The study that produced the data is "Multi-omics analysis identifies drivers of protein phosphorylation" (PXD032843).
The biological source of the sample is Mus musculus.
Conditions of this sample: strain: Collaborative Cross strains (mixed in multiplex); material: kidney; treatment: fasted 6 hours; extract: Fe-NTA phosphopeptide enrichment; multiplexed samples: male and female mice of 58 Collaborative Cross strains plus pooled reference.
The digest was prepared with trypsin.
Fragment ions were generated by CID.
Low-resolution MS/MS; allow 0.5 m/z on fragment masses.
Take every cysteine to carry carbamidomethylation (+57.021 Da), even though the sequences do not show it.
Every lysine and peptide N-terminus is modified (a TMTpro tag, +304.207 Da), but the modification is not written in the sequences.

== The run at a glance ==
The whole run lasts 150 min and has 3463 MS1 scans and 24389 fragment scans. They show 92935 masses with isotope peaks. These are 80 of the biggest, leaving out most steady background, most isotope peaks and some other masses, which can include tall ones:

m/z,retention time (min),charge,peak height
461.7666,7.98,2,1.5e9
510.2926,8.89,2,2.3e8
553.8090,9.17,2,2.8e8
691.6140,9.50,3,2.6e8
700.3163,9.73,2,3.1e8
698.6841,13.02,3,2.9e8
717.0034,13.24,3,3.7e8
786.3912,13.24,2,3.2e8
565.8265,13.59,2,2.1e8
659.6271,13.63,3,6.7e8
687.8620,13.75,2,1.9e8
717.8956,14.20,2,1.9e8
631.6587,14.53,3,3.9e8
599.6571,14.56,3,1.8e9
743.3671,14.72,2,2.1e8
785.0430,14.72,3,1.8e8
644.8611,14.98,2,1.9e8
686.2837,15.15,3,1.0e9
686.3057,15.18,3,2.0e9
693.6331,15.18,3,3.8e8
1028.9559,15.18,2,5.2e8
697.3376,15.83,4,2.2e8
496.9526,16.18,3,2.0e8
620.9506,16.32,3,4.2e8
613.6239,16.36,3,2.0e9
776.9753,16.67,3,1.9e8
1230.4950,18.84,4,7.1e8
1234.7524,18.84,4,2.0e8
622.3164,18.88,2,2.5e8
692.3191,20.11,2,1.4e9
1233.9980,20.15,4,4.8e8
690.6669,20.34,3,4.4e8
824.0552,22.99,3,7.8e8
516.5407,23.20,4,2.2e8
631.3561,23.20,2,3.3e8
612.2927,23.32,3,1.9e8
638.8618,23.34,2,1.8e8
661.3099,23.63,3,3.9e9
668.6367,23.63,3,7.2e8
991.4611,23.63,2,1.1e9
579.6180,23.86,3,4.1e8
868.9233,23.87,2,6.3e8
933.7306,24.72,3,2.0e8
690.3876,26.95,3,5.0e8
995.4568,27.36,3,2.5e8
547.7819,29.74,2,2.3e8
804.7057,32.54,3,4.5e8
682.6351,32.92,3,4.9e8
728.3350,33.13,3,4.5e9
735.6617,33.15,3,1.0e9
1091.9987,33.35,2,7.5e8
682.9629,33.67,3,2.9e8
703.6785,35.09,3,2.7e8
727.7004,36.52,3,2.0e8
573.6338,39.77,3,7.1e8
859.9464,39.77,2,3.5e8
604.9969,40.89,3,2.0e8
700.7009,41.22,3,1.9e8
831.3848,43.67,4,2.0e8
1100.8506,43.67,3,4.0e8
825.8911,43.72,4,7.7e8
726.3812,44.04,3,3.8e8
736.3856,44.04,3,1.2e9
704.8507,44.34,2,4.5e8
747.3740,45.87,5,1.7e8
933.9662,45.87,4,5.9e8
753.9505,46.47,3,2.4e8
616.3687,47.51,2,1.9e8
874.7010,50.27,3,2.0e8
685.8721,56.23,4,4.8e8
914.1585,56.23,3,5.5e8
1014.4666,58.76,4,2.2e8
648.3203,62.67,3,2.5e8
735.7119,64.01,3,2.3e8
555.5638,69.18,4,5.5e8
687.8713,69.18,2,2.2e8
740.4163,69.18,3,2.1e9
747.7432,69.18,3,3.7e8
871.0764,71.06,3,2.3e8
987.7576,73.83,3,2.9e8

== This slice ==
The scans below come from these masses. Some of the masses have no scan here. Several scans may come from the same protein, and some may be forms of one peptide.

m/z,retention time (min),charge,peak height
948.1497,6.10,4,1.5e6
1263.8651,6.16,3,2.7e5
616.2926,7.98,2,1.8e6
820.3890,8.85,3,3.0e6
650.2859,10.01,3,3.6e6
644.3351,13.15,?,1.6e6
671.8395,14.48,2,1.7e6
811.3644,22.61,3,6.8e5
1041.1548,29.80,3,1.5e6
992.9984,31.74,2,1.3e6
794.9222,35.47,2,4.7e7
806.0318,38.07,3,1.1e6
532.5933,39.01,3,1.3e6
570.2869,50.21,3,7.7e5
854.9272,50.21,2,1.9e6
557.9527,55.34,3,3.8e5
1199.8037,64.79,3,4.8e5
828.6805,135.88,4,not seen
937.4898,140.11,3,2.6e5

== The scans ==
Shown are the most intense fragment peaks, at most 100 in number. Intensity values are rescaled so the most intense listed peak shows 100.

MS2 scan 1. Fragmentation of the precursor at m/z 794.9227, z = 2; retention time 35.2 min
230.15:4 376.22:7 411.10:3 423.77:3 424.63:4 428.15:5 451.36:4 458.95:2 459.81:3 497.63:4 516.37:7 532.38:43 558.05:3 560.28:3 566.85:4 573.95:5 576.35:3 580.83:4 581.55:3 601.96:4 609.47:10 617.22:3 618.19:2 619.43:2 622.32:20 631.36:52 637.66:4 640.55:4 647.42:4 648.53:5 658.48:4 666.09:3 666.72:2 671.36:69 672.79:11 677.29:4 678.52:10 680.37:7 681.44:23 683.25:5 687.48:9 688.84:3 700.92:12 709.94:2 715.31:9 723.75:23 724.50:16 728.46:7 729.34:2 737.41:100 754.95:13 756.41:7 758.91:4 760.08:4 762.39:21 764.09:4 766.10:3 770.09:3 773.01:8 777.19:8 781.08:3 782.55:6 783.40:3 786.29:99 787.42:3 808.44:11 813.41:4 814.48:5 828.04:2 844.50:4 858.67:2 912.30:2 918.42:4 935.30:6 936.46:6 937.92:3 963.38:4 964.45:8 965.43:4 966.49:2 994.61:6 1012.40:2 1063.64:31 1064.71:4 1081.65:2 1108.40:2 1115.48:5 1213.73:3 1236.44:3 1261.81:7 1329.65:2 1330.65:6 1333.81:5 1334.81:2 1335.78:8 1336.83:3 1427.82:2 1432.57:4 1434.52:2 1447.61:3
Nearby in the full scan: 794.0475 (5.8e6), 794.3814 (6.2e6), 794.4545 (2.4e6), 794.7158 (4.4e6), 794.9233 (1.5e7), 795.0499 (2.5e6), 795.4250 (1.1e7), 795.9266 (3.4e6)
Labelled peaks: -
Rank 1: none found

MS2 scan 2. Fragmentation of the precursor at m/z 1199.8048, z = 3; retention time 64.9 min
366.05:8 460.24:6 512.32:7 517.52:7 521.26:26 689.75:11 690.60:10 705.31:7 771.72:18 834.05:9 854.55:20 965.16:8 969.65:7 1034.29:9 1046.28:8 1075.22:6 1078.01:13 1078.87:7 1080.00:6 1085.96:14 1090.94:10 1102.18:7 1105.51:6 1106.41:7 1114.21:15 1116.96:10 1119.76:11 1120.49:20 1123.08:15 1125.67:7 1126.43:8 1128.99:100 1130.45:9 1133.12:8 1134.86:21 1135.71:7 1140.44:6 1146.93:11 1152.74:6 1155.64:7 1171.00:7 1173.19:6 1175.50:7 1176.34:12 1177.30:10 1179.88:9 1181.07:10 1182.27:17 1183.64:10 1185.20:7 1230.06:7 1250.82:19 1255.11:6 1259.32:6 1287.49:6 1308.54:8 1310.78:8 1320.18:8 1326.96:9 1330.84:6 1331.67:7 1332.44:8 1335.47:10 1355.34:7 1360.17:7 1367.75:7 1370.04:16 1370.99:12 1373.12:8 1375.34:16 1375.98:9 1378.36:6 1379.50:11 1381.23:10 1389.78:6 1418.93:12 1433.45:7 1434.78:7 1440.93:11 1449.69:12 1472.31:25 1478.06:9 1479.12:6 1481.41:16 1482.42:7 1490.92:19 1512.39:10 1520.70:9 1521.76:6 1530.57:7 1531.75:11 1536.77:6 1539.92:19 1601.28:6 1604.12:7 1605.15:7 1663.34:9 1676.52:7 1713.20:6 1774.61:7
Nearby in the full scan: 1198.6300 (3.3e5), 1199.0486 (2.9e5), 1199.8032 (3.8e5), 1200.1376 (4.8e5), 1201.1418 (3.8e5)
Labelled peaks: 460.24 -> y3, 1531.75 -> y11, 1774.61 -> y14, 1490.92 -> y23^2, 521.26 -> b2, 689.75 -> b9^2, 771.72 -> b10^2, 1034.29 -> b15^2, 1326.96 -> b19^2, 1512.39 -> b22^2, 1520.70 -> b23-H3PO4^2
Rank 1: TDPDHYETDYTT(+79.97)GGES(+79.97)CEELEEDWVR (40%) / TDPDHYETDY(+79.97)TTGGES(+79.97)CEELEEDWVR (20%) / TDPDHYETDYT(+79.97)TGGES(+79.97)CEELEEDWVR (20%) / TDPDHY(+79.97)ETDYTTGGES(+79.97)CEELEEDWVR (10%)
Positional isomers that this scan does not fully resolve.
Source protein: Occludin (Ocln, Q61146)

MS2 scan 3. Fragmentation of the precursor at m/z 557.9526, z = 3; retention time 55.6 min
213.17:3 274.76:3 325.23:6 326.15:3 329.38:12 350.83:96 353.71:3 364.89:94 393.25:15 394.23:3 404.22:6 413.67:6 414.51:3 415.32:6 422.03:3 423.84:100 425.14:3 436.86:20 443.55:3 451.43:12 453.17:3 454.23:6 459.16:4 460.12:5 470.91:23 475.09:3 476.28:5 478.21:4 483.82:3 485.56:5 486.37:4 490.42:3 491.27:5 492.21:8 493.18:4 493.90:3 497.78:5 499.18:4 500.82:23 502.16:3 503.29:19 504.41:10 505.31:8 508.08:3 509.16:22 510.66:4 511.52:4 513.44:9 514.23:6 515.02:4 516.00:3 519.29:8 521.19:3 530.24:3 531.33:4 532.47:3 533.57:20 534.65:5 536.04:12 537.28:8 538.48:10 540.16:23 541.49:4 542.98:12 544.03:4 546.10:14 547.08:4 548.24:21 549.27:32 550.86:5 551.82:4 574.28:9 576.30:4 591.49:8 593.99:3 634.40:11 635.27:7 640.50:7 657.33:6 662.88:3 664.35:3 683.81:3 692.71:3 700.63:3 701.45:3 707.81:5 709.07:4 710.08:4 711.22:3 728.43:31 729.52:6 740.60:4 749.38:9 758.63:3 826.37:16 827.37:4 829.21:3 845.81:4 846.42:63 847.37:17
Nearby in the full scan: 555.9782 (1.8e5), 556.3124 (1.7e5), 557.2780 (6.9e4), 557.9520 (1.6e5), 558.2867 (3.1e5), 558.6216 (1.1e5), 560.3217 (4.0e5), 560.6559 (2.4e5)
Labelled peaks: 393.25 -> y3, 521.19 -> y4, 634.40 -> y5, 846.42 -> y7, 423.84 -> y7^2, 404.22 -> b1, 574.28 -> b3, 826.37 -> b5, 500.82 -> y9-H3PO4^2, 728.43 -> b5-H3PO4, 470.91 -> b7-H3PO4^2, 503.29 -> b2 or y4-H2O, 749.38 -> y6 or b11^2, 394.23 -> y3+i, 729.52 -> b5-H3PO4+i, 827.37 -> b5+i, 847.37 -> y7+i
Rank 1: VVAT(+79.97)APDLQSMR (99%)
Source protein: Transmembrane protein 139 (Tmem139, E9PX92)

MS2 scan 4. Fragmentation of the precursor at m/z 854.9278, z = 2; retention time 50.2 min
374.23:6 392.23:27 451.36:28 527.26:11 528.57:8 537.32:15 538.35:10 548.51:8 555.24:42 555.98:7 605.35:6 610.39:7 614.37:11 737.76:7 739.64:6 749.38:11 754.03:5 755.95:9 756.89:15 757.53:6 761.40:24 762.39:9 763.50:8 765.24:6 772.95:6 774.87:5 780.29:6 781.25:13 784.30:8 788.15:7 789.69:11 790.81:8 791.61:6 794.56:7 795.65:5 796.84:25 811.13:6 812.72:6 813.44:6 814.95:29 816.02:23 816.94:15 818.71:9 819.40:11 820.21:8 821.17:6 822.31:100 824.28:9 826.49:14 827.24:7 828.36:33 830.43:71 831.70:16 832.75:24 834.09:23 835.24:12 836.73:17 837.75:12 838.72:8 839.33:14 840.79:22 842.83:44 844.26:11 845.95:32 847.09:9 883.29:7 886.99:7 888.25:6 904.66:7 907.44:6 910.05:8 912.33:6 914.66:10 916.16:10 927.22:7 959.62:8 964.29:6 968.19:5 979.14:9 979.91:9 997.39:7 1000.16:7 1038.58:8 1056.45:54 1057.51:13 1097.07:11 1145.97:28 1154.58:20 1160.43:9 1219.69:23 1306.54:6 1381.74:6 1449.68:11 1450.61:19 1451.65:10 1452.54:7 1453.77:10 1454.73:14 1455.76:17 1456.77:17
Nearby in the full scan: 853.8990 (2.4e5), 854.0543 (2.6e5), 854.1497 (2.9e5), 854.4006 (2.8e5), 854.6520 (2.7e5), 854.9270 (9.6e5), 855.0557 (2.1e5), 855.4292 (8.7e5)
Labelled peaks: 451.36 -> y1, 614.37 -> y2, 761.40 -> y3, 1154.58 -> y6, 392.23 -> b1, 555.24 -> b2, 781.25 -> b4, 830.43 -> y4-H3PO4, 959.62 -> y5-H3PO4, 1056.45 -> y6-H3PO4, 1219.69 -> y7-H3PO4, 610.39 -> y7-H3PO4^2, 537.32 -> b2-H2O, 997.39 -> b6-H3PO4, 1160.43 -> b7-H3PO4, 527.26 -> a2, 845.95 -> p-H2O^2, 762.39 -> y3+i
Rank 1: SYPES(+79.97)FYK (99%)
Source protein: Occludin (Ocln, Q61146)

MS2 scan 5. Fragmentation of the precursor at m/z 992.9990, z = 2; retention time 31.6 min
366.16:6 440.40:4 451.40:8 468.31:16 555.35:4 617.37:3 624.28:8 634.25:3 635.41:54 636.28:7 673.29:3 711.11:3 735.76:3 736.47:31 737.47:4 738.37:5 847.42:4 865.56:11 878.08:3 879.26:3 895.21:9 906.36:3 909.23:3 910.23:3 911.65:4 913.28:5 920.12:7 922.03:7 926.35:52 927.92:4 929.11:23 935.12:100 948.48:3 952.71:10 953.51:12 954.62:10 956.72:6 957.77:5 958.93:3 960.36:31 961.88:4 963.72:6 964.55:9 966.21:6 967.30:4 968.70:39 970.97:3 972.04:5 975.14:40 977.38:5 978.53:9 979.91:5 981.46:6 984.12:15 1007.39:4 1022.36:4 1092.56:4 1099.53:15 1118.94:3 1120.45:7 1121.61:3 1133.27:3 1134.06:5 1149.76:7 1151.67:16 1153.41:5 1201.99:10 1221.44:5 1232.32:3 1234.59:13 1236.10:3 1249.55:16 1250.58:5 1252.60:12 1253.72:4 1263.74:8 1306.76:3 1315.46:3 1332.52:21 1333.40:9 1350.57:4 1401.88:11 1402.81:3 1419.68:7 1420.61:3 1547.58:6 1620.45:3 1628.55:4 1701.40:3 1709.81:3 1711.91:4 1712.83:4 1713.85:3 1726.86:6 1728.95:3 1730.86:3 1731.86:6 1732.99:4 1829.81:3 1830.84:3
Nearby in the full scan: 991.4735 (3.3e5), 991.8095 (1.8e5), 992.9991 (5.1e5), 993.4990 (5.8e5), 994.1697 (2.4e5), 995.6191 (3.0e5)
Labelled peaks: 451.40 -> y1, 635.41 -> y3, 736.47 -> y4, 865.56 -> y5, 978.53 -> y6, 1149.76 -> y8, 1263.74 -> y9, 468.31 -> b1, 555.35 -> b2, 1007.39 -> b6, 1120.45 -> b7, 1249.55 -> b8, 1350.57 -> b9, 617.37 -> y3-H2O, 847.42 -> y5-H2O, 624.28 -> b3-H3PO4, 738.37 -> b4-H3PO4, 1151.67 -> b8-H3PO4, 1252.60 -> b9-H3PO4, 1332.52 -> b9-H2O, 440.40 -> a1, 984.12 -> p-H2O^2, 636.28 -> y3+i, 737.47 -> y4+i, 1121.61 -> b7+i, 1250.58 -> b8+i, 1253.72 -> b9-H3PO4+i, 1333.40 -> b9-H2O+i
Rank 1: YSS(+79.97)NGNLETPSK (99%)
Source protein: Occludin (Ocln, Q61146)

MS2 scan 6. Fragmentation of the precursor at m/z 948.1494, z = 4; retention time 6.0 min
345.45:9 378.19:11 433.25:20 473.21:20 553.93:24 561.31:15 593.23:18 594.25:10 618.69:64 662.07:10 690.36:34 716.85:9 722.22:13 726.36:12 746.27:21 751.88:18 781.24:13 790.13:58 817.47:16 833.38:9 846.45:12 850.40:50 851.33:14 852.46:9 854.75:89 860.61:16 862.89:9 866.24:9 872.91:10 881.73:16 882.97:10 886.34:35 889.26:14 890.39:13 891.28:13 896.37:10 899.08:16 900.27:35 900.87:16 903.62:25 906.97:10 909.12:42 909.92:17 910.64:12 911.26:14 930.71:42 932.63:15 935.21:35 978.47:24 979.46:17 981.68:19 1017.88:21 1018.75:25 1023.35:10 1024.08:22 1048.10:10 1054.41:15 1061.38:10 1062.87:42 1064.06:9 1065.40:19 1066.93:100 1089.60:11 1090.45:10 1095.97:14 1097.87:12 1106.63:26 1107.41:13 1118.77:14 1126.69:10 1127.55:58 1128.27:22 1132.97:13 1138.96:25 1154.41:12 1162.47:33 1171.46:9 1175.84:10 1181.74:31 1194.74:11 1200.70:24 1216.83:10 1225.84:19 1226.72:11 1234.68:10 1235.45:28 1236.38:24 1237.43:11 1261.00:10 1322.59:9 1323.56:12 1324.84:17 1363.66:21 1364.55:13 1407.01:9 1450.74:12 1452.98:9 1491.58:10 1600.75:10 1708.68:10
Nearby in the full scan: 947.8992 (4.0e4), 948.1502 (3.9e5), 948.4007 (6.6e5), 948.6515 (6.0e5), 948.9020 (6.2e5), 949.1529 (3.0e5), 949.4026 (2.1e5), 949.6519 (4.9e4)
Labelled peaks: 378.19 -> y4, 593.23 -> y6, 722.22 -> y7, 1065.40 -> y10, 433.25 -> b1, 561.31 -> b2, 690.36 -> b3, 1062.87 -> b14^2, 1234.68 -> b17^2, 833.38 -> b4-NH3 or y8-NH3, 850.40 -> y8 or b4, 978.47 -> b5 or y9, 1322.59 -> y12 or b8, 1450.74 -> b9 or y13
Rank 1: QQECQQESQQECQQESQQESQQESQQGSS (90%)
Source protein: Protein S100-A16 (S100a16, Q9D708)

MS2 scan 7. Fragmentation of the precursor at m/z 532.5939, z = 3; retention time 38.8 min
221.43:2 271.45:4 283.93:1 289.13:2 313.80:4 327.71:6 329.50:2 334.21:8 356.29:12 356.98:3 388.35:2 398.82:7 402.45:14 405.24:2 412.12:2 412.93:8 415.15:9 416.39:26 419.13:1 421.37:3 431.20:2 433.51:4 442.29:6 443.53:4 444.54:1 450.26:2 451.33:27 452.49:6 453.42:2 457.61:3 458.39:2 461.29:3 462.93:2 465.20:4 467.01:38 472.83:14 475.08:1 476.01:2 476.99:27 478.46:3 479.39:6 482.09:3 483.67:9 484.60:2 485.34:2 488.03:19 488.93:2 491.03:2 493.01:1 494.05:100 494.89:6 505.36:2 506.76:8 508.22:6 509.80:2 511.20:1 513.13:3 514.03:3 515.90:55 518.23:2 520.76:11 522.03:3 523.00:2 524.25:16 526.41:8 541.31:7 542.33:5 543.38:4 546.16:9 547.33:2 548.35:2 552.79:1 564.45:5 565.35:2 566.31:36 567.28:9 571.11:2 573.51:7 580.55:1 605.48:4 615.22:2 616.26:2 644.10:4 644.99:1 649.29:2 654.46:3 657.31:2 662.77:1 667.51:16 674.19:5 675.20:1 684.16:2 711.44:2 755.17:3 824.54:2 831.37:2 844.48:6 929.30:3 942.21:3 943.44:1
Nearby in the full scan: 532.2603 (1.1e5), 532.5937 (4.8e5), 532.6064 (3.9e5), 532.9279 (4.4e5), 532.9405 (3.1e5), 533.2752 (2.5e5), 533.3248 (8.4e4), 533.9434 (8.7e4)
Labelled peaks: -
Rank 1: no reliable match

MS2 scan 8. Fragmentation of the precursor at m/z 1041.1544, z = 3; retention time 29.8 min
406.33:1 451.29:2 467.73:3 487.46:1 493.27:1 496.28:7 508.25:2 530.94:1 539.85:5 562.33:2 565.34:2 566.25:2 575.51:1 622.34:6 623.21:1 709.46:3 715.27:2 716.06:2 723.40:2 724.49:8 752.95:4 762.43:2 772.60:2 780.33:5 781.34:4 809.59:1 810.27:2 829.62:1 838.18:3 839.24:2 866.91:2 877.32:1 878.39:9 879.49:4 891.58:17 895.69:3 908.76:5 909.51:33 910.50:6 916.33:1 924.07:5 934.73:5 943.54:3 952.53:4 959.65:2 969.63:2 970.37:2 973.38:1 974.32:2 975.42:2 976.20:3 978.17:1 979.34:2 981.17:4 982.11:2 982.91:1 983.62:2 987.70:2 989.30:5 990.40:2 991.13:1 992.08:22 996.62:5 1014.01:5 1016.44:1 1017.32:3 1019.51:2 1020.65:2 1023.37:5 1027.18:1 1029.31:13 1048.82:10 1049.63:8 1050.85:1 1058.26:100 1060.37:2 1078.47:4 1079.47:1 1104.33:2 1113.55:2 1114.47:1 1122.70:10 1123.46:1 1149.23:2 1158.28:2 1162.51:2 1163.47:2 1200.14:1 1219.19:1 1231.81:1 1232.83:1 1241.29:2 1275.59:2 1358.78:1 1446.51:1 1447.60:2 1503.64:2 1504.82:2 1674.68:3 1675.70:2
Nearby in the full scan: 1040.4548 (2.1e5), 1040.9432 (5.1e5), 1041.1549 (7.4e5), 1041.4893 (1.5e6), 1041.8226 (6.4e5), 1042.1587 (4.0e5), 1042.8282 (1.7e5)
Labelled peaks: 508.25 -> y2, 565.34 -> y3, 622.34 -> y4, 723.40 -> y5, 467.73 -> y8^2, 496.28 -> y9^2, 1078.47 -> y10, 539.85 -> y10^2, 752.95 -> y16^2, 895.69 -> y21^2, 924.07 -> y22^2, 952.53 -> y23^2, 981.17 -> y24^2, 1058.26 -> y26^2, 1158.28 -> y28^2, 878.39 -> b5, 1674.68 -> b17, 1048.82 -> y26-H2O^2, 562.33 -> b3-H3PO4, 709.46 -> b4-H3PO4, 909.51 -> b6-H3PO4, 1122.70 -> y27^2 or b26-H3PO4^2, 623.21 -> y4+i, 879.49 -> b5+i, 910.50 -> b6-H3PO4+i, 1079.47 -> y10+i
Rank 1: TSS(+79.97)FAEPGGGGGGGGGGPGGSASGPGGTGGGK (80%) / TS(+79.97)SFAEPGGGGGGGGGGPGGSASGPGGTGGGK (20%)
Positional isomers that this scan does not fully resolve.
Source protein: Glycogen synthase kinase-3 alpha (Gsk3a, Q2NL51)

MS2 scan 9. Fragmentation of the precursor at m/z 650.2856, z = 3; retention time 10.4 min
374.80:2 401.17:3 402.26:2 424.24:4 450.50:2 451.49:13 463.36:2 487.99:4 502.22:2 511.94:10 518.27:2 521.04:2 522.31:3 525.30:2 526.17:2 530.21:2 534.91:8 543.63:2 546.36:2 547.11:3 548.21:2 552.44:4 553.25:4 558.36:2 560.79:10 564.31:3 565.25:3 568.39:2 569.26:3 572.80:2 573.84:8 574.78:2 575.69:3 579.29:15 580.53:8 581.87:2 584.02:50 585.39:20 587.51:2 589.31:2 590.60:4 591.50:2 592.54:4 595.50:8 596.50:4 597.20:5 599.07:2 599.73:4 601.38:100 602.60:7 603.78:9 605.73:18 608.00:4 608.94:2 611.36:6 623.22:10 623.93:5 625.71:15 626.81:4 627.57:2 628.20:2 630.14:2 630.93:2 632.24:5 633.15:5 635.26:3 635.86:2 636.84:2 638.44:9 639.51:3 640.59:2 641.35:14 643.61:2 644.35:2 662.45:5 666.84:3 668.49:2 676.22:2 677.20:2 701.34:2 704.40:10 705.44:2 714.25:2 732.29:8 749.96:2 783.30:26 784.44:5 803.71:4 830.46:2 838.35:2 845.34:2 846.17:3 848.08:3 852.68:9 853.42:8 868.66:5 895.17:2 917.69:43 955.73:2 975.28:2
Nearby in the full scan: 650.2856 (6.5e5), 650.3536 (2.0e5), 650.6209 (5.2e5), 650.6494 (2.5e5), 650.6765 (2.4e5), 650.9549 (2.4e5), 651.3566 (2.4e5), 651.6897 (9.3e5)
Labelled peaks: 401.17 -> y3, 530.21 -> y4, 704.40 -> y6, 845.34 -> b6, 623.22 -> b10^2, 852.68 -> b14^2, 917.69 -> b15^2, 579.29 -> y11-H2O^2, 705.44 -> y6+i
Rank 1: SAS(+79.97)SGAEGDVSSEREP (50%) / SASS(+79.97)GAEGDVSSEREP (35%) / S(+79.97)ASSGAEGDVSSEREP (10%)
Positional isomers that this scan does not fully resolve.
Source protein: D-aminoacyl-tRNA deacylase 1 (Dtd1, Q9DD18)

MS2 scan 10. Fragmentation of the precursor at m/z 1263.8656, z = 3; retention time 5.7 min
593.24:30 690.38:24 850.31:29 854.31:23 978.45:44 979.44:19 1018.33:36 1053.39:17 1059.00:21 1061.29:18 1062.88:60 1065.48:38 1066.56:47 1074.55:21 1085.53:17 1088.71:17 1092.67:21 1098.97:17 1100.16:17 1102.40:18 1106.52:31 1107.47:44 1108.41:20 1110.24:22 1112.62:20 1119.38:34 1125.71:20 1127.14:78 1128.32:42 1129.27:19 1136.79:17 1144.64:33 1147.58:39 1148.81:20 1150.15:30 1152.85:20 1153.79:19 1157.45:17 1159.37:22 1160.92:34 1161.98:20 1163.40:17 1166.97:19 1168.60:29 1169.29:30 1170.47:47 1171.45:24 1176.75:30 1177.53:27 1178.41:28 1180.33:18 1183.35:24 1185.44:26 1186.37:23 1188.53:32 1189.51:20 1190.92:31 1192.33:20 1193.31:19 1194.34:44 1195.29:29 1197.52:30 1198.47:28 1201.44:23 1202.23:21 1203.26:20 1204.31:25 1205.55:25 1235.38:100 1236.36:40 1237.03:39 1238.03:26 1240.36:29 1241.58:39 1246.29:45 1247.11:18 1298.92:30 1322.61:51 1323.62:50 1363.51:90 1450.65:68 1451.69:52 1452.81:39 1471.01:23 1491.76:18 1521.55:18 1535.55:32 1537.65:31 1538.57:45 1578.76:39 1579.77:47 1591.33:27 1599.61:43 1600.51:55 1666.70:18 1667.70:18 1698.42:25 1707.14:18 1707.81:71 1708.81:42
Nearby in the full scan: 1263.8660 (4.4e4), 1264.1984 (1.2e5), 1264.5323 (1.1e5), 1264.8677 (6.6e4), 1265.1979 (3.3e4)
The same neutral mass as scan 6, in a different charge state and at about the same time. The peaks in common include scan 6's b3, b14^2, y6 and y10.
Labelled peaks: 593.24 -> y6, 850.31 -> y8, 1065.48 -> y10, 1537.65 -> y14, 1666.70 -> y15, 690.38 -> b3, 1106.52 -> b6, 1578.76 -> b10, 1707.81 -> b11, 1062.88 -> b14^2, 1127.14 -> b15^2, 1170.47 -> b16^2, 1298.92 -> b18^2, 1363.51 -> b19^2, 1599.61 -> b23^2, 978.45 -> y9 or b5, 1322.61 -> y12 or b8, 1450.65 -> y13 or b9, 1579.77 -> b10+i, 1667.70 -> y15+i, 1708.81 -> b11+i
Rank 1: QQECQQESQQECQQESQQESQQESQQGSS (99%)
Source protein: Protein S100-A16 (S100a16, Q9D708)

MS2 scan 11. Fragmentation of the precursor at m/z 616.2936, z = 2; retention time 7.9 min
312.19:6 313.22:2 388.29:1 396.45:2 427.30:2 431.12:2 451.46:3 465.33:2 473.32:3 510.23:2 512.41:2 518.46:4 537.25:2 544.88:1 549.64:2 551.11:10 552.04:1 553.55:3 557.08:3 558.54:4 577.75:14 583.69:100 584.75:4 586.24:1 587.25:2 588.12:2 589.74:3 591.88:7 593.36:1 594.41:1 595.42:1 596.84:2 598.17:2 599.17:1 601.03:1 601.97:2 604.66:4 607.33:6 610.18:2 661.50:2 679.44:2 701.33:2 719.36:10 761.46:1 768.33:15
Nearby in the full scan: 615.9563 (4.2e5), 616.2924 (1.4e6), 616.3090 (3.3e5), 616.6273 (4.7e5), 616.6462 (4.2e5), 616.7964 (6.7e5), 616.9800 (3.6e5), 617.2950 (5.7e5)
Labelled peaks: -
Rank 1: unknown

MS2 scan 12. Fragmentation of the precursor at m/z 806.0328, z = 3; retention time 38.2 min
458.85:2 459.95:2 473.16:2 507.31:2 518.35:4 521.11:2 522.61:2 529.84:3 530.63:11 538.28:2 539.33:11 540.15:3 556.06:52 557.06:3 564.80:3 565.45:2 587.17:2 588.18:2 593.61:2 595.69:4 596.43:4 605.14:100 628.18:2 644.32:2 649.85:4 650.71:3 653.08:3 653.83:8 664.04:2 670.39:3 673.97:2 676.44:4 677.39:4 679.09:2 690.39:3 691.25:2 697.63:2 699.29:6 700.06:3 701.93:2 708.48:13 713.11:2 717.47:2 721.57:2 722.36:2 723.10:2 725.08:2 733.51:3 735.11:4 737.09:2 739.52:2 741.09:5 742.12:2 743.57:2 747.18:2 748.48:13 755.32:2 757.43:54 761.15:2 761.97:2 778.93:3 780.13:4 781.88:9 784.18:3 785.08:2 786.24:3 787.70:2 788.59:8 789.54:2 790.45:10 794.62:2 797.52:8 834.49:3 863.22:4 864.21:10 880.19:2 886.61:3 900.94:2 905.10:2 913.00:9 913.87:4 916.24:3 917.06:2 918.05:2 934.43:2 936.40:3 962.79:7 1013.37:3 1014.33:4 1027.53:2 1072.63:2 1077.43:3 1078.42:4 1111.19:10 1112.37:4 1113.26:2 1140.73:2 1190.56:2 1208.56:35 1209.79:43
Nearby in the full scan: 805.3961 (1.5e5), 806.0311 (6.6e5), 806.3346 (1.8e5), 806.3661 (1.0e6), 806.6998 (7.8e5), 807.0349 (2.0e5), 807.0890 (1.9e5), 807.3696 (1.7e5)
Labelled peaks: 1014.33 -> y8, 1111.19 -> y9, 670.39 -> y11^2, 518.35 -> b2, 676.44 -> b4, 733.51 -> b5, 834.49 -> b6, 1077.43 -> b8, 539.33 -> b8^2, 556.06 -> y9^2 or y10-H3PO4^2, 1208.56 -> y10 or b9, 1112.37 -> y9+i
Rank 1: NVSAGTQDMPPPPS(+79.97)DYAER (99%)
Source protein: Occludin (Ocln, Q61146)

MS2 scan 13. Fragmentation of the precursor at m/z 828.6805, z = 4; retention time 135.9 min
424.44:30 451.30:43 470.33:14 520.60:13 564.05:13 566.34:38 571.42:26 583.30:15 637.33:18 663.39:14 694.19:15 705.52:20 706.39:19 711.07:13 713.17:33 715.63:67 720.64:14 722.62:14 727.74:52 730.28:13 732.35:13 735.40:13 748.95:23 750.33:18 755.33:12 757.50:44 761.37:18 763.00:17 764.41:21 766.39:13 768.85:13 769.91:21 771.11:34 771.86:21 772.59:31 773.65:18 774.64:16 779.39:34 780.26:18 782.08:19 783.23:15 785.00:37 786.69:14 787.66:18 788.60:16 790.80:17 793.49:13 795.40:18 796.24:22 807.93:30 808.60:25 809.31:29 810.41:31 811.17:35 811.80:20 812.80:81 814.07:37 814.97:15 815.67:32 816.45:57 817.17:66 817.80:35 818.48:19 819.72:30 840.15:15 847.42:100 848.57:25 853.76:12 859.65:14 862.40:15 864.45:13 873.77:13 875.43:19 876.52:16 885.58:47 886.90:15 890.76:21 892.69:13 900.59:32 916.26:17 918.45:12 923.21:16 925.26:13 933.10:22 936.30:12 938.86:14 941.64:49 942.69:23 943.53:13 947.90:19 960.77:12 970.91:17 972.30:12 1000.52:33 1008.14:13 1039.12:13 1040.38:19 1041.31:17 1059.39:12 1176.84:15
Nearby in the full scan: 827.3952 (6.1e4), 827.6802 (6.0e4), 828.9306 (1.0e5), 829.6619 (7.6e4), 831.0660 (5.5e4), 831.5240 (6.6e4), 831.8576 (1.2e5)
Labelled peaks: 451.30 -> y1, 566.34 -> y2, 637.33 -> y3, 750.33 -> y4, 847.42 -> y5, 424.44 -> y5^2, 960.77 -> y6, 1040.38 -> b6, 885.58 -> b14^2, 1176.84 -> b19^2, 795.40 -> b4-H2O, 848.57 -> y5+i
Rank 1: ET(+79.97)PTQVGNGGDTEVLPCVLLPLADK (90%) / ETPT(+79.97)QVGNGGDTEVLPCVLLPLADK (10%)
Positional isomers that this scan does not fully resolve.
Source protein: Junctional cadherin 5-associated protein (Jcad, Q5DTX6)

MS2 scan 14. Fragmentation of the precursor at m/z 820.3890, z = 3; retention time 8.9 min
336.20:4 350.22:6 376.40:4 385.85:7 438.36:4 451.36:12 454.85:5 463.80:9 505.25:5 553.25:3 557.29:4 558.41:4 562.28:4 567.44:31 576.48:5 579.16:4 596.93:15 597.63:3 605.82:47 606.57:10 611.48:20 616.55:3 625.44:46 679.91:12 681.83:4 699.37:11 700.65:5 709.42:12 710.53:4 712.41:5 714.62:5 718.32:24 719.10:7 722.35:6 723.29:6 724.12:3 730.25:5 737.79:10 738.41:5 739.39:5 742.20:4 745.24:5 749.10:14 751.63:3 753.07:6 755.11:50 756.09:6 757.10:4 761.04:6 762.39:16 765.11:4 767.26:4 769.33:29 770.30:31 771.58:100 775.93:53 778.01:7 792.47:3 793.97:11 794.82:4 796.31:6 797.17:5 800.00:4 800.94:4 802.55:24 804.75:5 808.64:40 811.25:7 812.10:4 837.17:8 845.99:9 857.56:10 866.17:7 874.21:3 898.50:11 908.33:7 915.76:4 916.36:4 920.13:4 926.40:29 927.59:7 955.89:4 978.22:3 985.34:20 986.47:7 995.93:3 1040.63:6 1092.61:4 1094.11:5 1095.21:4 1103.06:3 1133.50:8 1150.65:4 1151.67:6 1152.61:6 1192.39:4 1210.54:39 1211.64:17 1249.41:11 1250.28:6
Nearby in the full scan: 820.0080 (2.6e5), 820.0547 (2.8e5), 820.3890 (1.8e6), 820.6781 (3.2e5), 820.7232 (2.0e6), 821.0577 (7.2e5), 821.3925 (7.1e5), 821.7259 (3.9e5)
Labelled peaks: 451.36 -> y1, 611.48 -> y2, 712.41 -> y3, 769.33 -> y4, 898.50 -> y5, 985.34 -> y6, 1210.54 -> y8, 605.82 -> y8^2, 718.32 -> y10^2, 505.25 -> b2, 562.28 -> b3, 699.37 -> b4, 770.30 -> b5, 857.56 -> b6, 1249.41 -> b9, 625.44 -> b9^2, 737.79 -> b11^2, 845.99 -> b13^2, 596.93 -> y8-H2O^2, 709.42 -> y10-H2O^2, 926.40 -> b7-H3PO4, 463.80 -> b7-H3PO4^2, 576.48 -> b9-H3PO4^2, 955.89 -> b16-H3PO4^2, 927.59 -> b7-H3PO4+i, 986.47 -> y6+i, 1211.64 -> y8+i, 1250.28 -> b9+i
Rank 1: AEGHASS(+79.97)PQPQSEGTCK (95%)
Source protein: Junctional cadherin 5-associated protein (Jcad, Q5DTX6)

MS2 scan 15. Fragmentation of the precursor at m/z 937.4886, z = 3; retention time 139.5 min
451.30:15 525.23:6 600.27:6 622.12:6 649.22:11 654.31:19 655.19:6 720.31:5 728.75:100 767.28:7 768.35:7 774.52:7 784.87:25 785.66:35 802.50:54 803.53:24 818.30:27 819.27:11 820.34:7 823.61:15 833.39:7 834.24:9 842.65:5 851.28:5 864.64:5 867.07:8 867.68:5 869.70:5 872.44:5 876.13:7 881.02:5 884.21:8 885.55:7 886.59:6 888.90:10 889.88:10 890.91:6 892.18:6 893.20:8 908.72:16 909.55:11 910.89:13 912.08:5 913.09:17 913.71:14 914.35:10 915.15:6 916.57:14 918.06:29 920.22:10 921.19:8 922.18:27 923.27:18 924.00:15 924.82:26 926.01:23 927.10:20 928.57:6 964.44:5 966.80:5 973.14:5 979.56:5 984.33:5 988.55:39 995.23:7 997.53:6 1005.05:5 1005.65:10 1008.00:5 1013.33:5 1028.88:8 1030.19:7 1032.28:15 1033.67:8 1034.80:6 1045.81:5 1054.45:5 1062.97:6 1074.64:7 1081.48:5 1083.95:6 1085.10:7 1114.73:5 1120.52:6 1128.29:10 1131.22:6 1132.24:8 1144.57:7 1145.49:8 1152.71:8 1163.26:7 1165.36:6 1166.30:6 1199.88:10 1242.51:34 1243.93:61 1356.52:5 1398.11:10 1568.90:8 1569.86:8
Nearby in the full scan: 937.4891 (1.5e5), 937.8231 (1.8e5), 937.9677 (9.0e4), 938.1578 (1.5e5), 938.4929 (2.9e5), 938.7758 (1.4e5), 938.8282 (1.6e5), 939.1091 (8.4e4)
Labelled peaks: 818.30 -> y6, 1032.28 -> y8, 1145.49 -> y9, 1242.51 -> y10, 1005.05 -> y17^2, 1054.45 -> y18^2, 802.50 -> b5, 728.75 -> b11^2, 1568.90 -> b12, 784.87 -> b12^2, 720.31 -> y6-H3PO4, 914.35 -> y7-NH3, 1144.57 -> y10-H3PO4, 803.53 -> b5+i, 819.27 -> y6+i, 1569.86 -> b12+i
Rank 1: STPLVPEVAQEIPLTLS(+79.97)VDDFR (85%)
Source protein: Occludin (Ocln, Q61146)

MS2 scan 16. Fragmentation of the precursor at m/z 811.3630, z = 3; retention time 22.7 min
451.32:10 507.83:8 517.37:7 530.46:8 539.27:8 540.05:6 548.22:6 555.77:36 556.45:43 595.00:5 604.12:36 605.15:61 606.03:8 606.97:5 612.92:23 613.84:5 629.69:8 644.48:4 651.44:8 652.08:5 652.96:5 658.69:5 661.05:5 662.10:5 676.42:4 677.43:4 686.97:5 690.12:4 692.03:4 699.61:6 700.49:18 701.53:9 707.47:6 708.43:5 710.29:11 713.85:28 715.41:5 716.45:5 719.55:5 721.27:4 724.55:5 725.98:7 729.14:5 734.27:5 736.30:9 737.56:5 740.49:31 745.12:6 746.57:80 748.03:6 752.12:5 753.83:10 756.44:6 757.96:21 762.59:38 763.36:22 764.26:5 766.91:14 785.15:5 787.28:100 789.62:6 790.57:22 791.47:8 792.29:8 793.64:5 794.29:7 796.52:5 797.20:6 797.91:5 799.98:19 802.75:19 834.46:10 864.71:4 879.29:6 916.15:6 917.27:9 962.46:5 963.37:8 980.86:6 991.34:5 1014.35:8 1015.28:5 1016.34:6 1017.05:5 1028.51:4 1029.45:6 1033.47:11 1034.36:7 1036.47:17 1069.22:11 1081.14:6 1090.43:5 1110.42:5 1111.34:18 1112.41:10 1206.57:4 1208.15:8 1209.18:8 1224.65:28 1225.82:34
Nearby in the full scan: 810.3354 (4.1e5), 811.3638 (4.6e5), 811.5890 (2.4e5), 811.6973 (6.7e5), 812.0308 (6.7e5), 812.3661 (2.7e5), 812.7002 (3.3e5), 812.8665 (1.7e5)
Compared with scan 12, the neutral mass is about 15.99 Da heavier. Recurring here: that scan's b4, b6, y8 and y9.
Labelled peaks: 917.27 -> y7, 1014.35 -> y8, 1111.34 -> y9, 556.45 -> y9^2, 799.98 -> y13^2, 676.42 -> b4, 834.46 -> b6, 962.46 -> b7, 1224.65 -> b9, 612.92 -> b9^2, 710.29 -> b11^2, 1110.42 -> y10-H3PO4, 605.15 -> b3 or y10^2, 1015.28 -> y8+i, 1112.41 -> y9+i
Rank 1: NVSAGTQDM(+15.99)PPPPS(+79.97)DYAER (95%)
Source protein: Occludin (Ocln, Q61146)

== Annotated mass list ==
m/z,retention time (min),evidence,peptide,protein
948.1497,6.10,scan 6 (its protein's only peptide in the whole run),QQECQQESQQECQQESQQESQQESQQGSS,S100a16 (rests on one peptide)
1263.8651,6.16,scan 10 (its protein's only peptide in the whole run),QQECQQESQQECQQESQQESQQESQQGSS,S100a16 (rests on one peptide)
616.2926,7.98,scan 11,unassigned,-
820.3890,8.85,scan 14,AEGHASS(+79.97)PQPQSEGTCK,Jcad
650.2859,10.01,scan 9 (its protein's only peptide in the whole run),SAS(+79.97)SGAEGDVSSEREP (site uncertain),Dtd1 (rests on one peptide)
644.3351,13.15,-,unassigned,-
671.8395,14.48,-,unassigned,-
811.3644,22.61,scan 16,NVSAGTQDM(+15.99)PPPPS(+79.97)DYAER,Ocln
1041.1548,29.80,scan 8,TSS(+79.97)FAEPGGGGGGGGGGPGGSASGPGGTGGGK (site uncertain),Gsk3a
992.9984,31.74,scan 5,YSS(+79.97)NGNLETPSK,Ocln
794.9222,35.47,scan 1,unassigned,-
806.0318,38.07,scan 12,NVSAGTQDMPPPPS(+79.97)DYAER,Ocln
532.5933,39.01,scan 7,unassigned,-
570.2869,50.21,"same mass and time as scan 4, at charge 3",SYPES(+79.97)FYK,Ocln
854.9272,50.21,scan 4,SYPES(+79.97)FYK,Ocln
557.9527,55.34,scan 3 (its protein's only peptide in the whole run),VVAT(+79.97)APDLQSMR,Tmem139 (rests on one peptide)
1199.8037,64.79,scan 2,TDPDHYETDYTT(+79.97)GGES(+79.97)CEELEEDWVR (site uncertain),Ocln
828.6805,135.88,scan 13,ET(+79.97)PTQVGNGGDTEVLPCVLLPLADK (site uncertain),Jcad
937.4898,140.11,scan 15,STPLVPEVAQEIPLTLS(+79.97)VDDFR,Ocln

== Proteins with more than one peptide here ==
- Scans 2, 4, 5, 12, 15 and 16: 5 peptides of Occludin (Ocln, Q61146). These scans cover residues 298-316, 334-363, 367-378 and 392-417 of its 521 residues.
- Scans 13 and 14: 2 peptides of Junctional cadherin 5-associated protein (Jcad, Q5DTX6). These scans cover residues 537-553 and 998-1022 of its 1320 residues.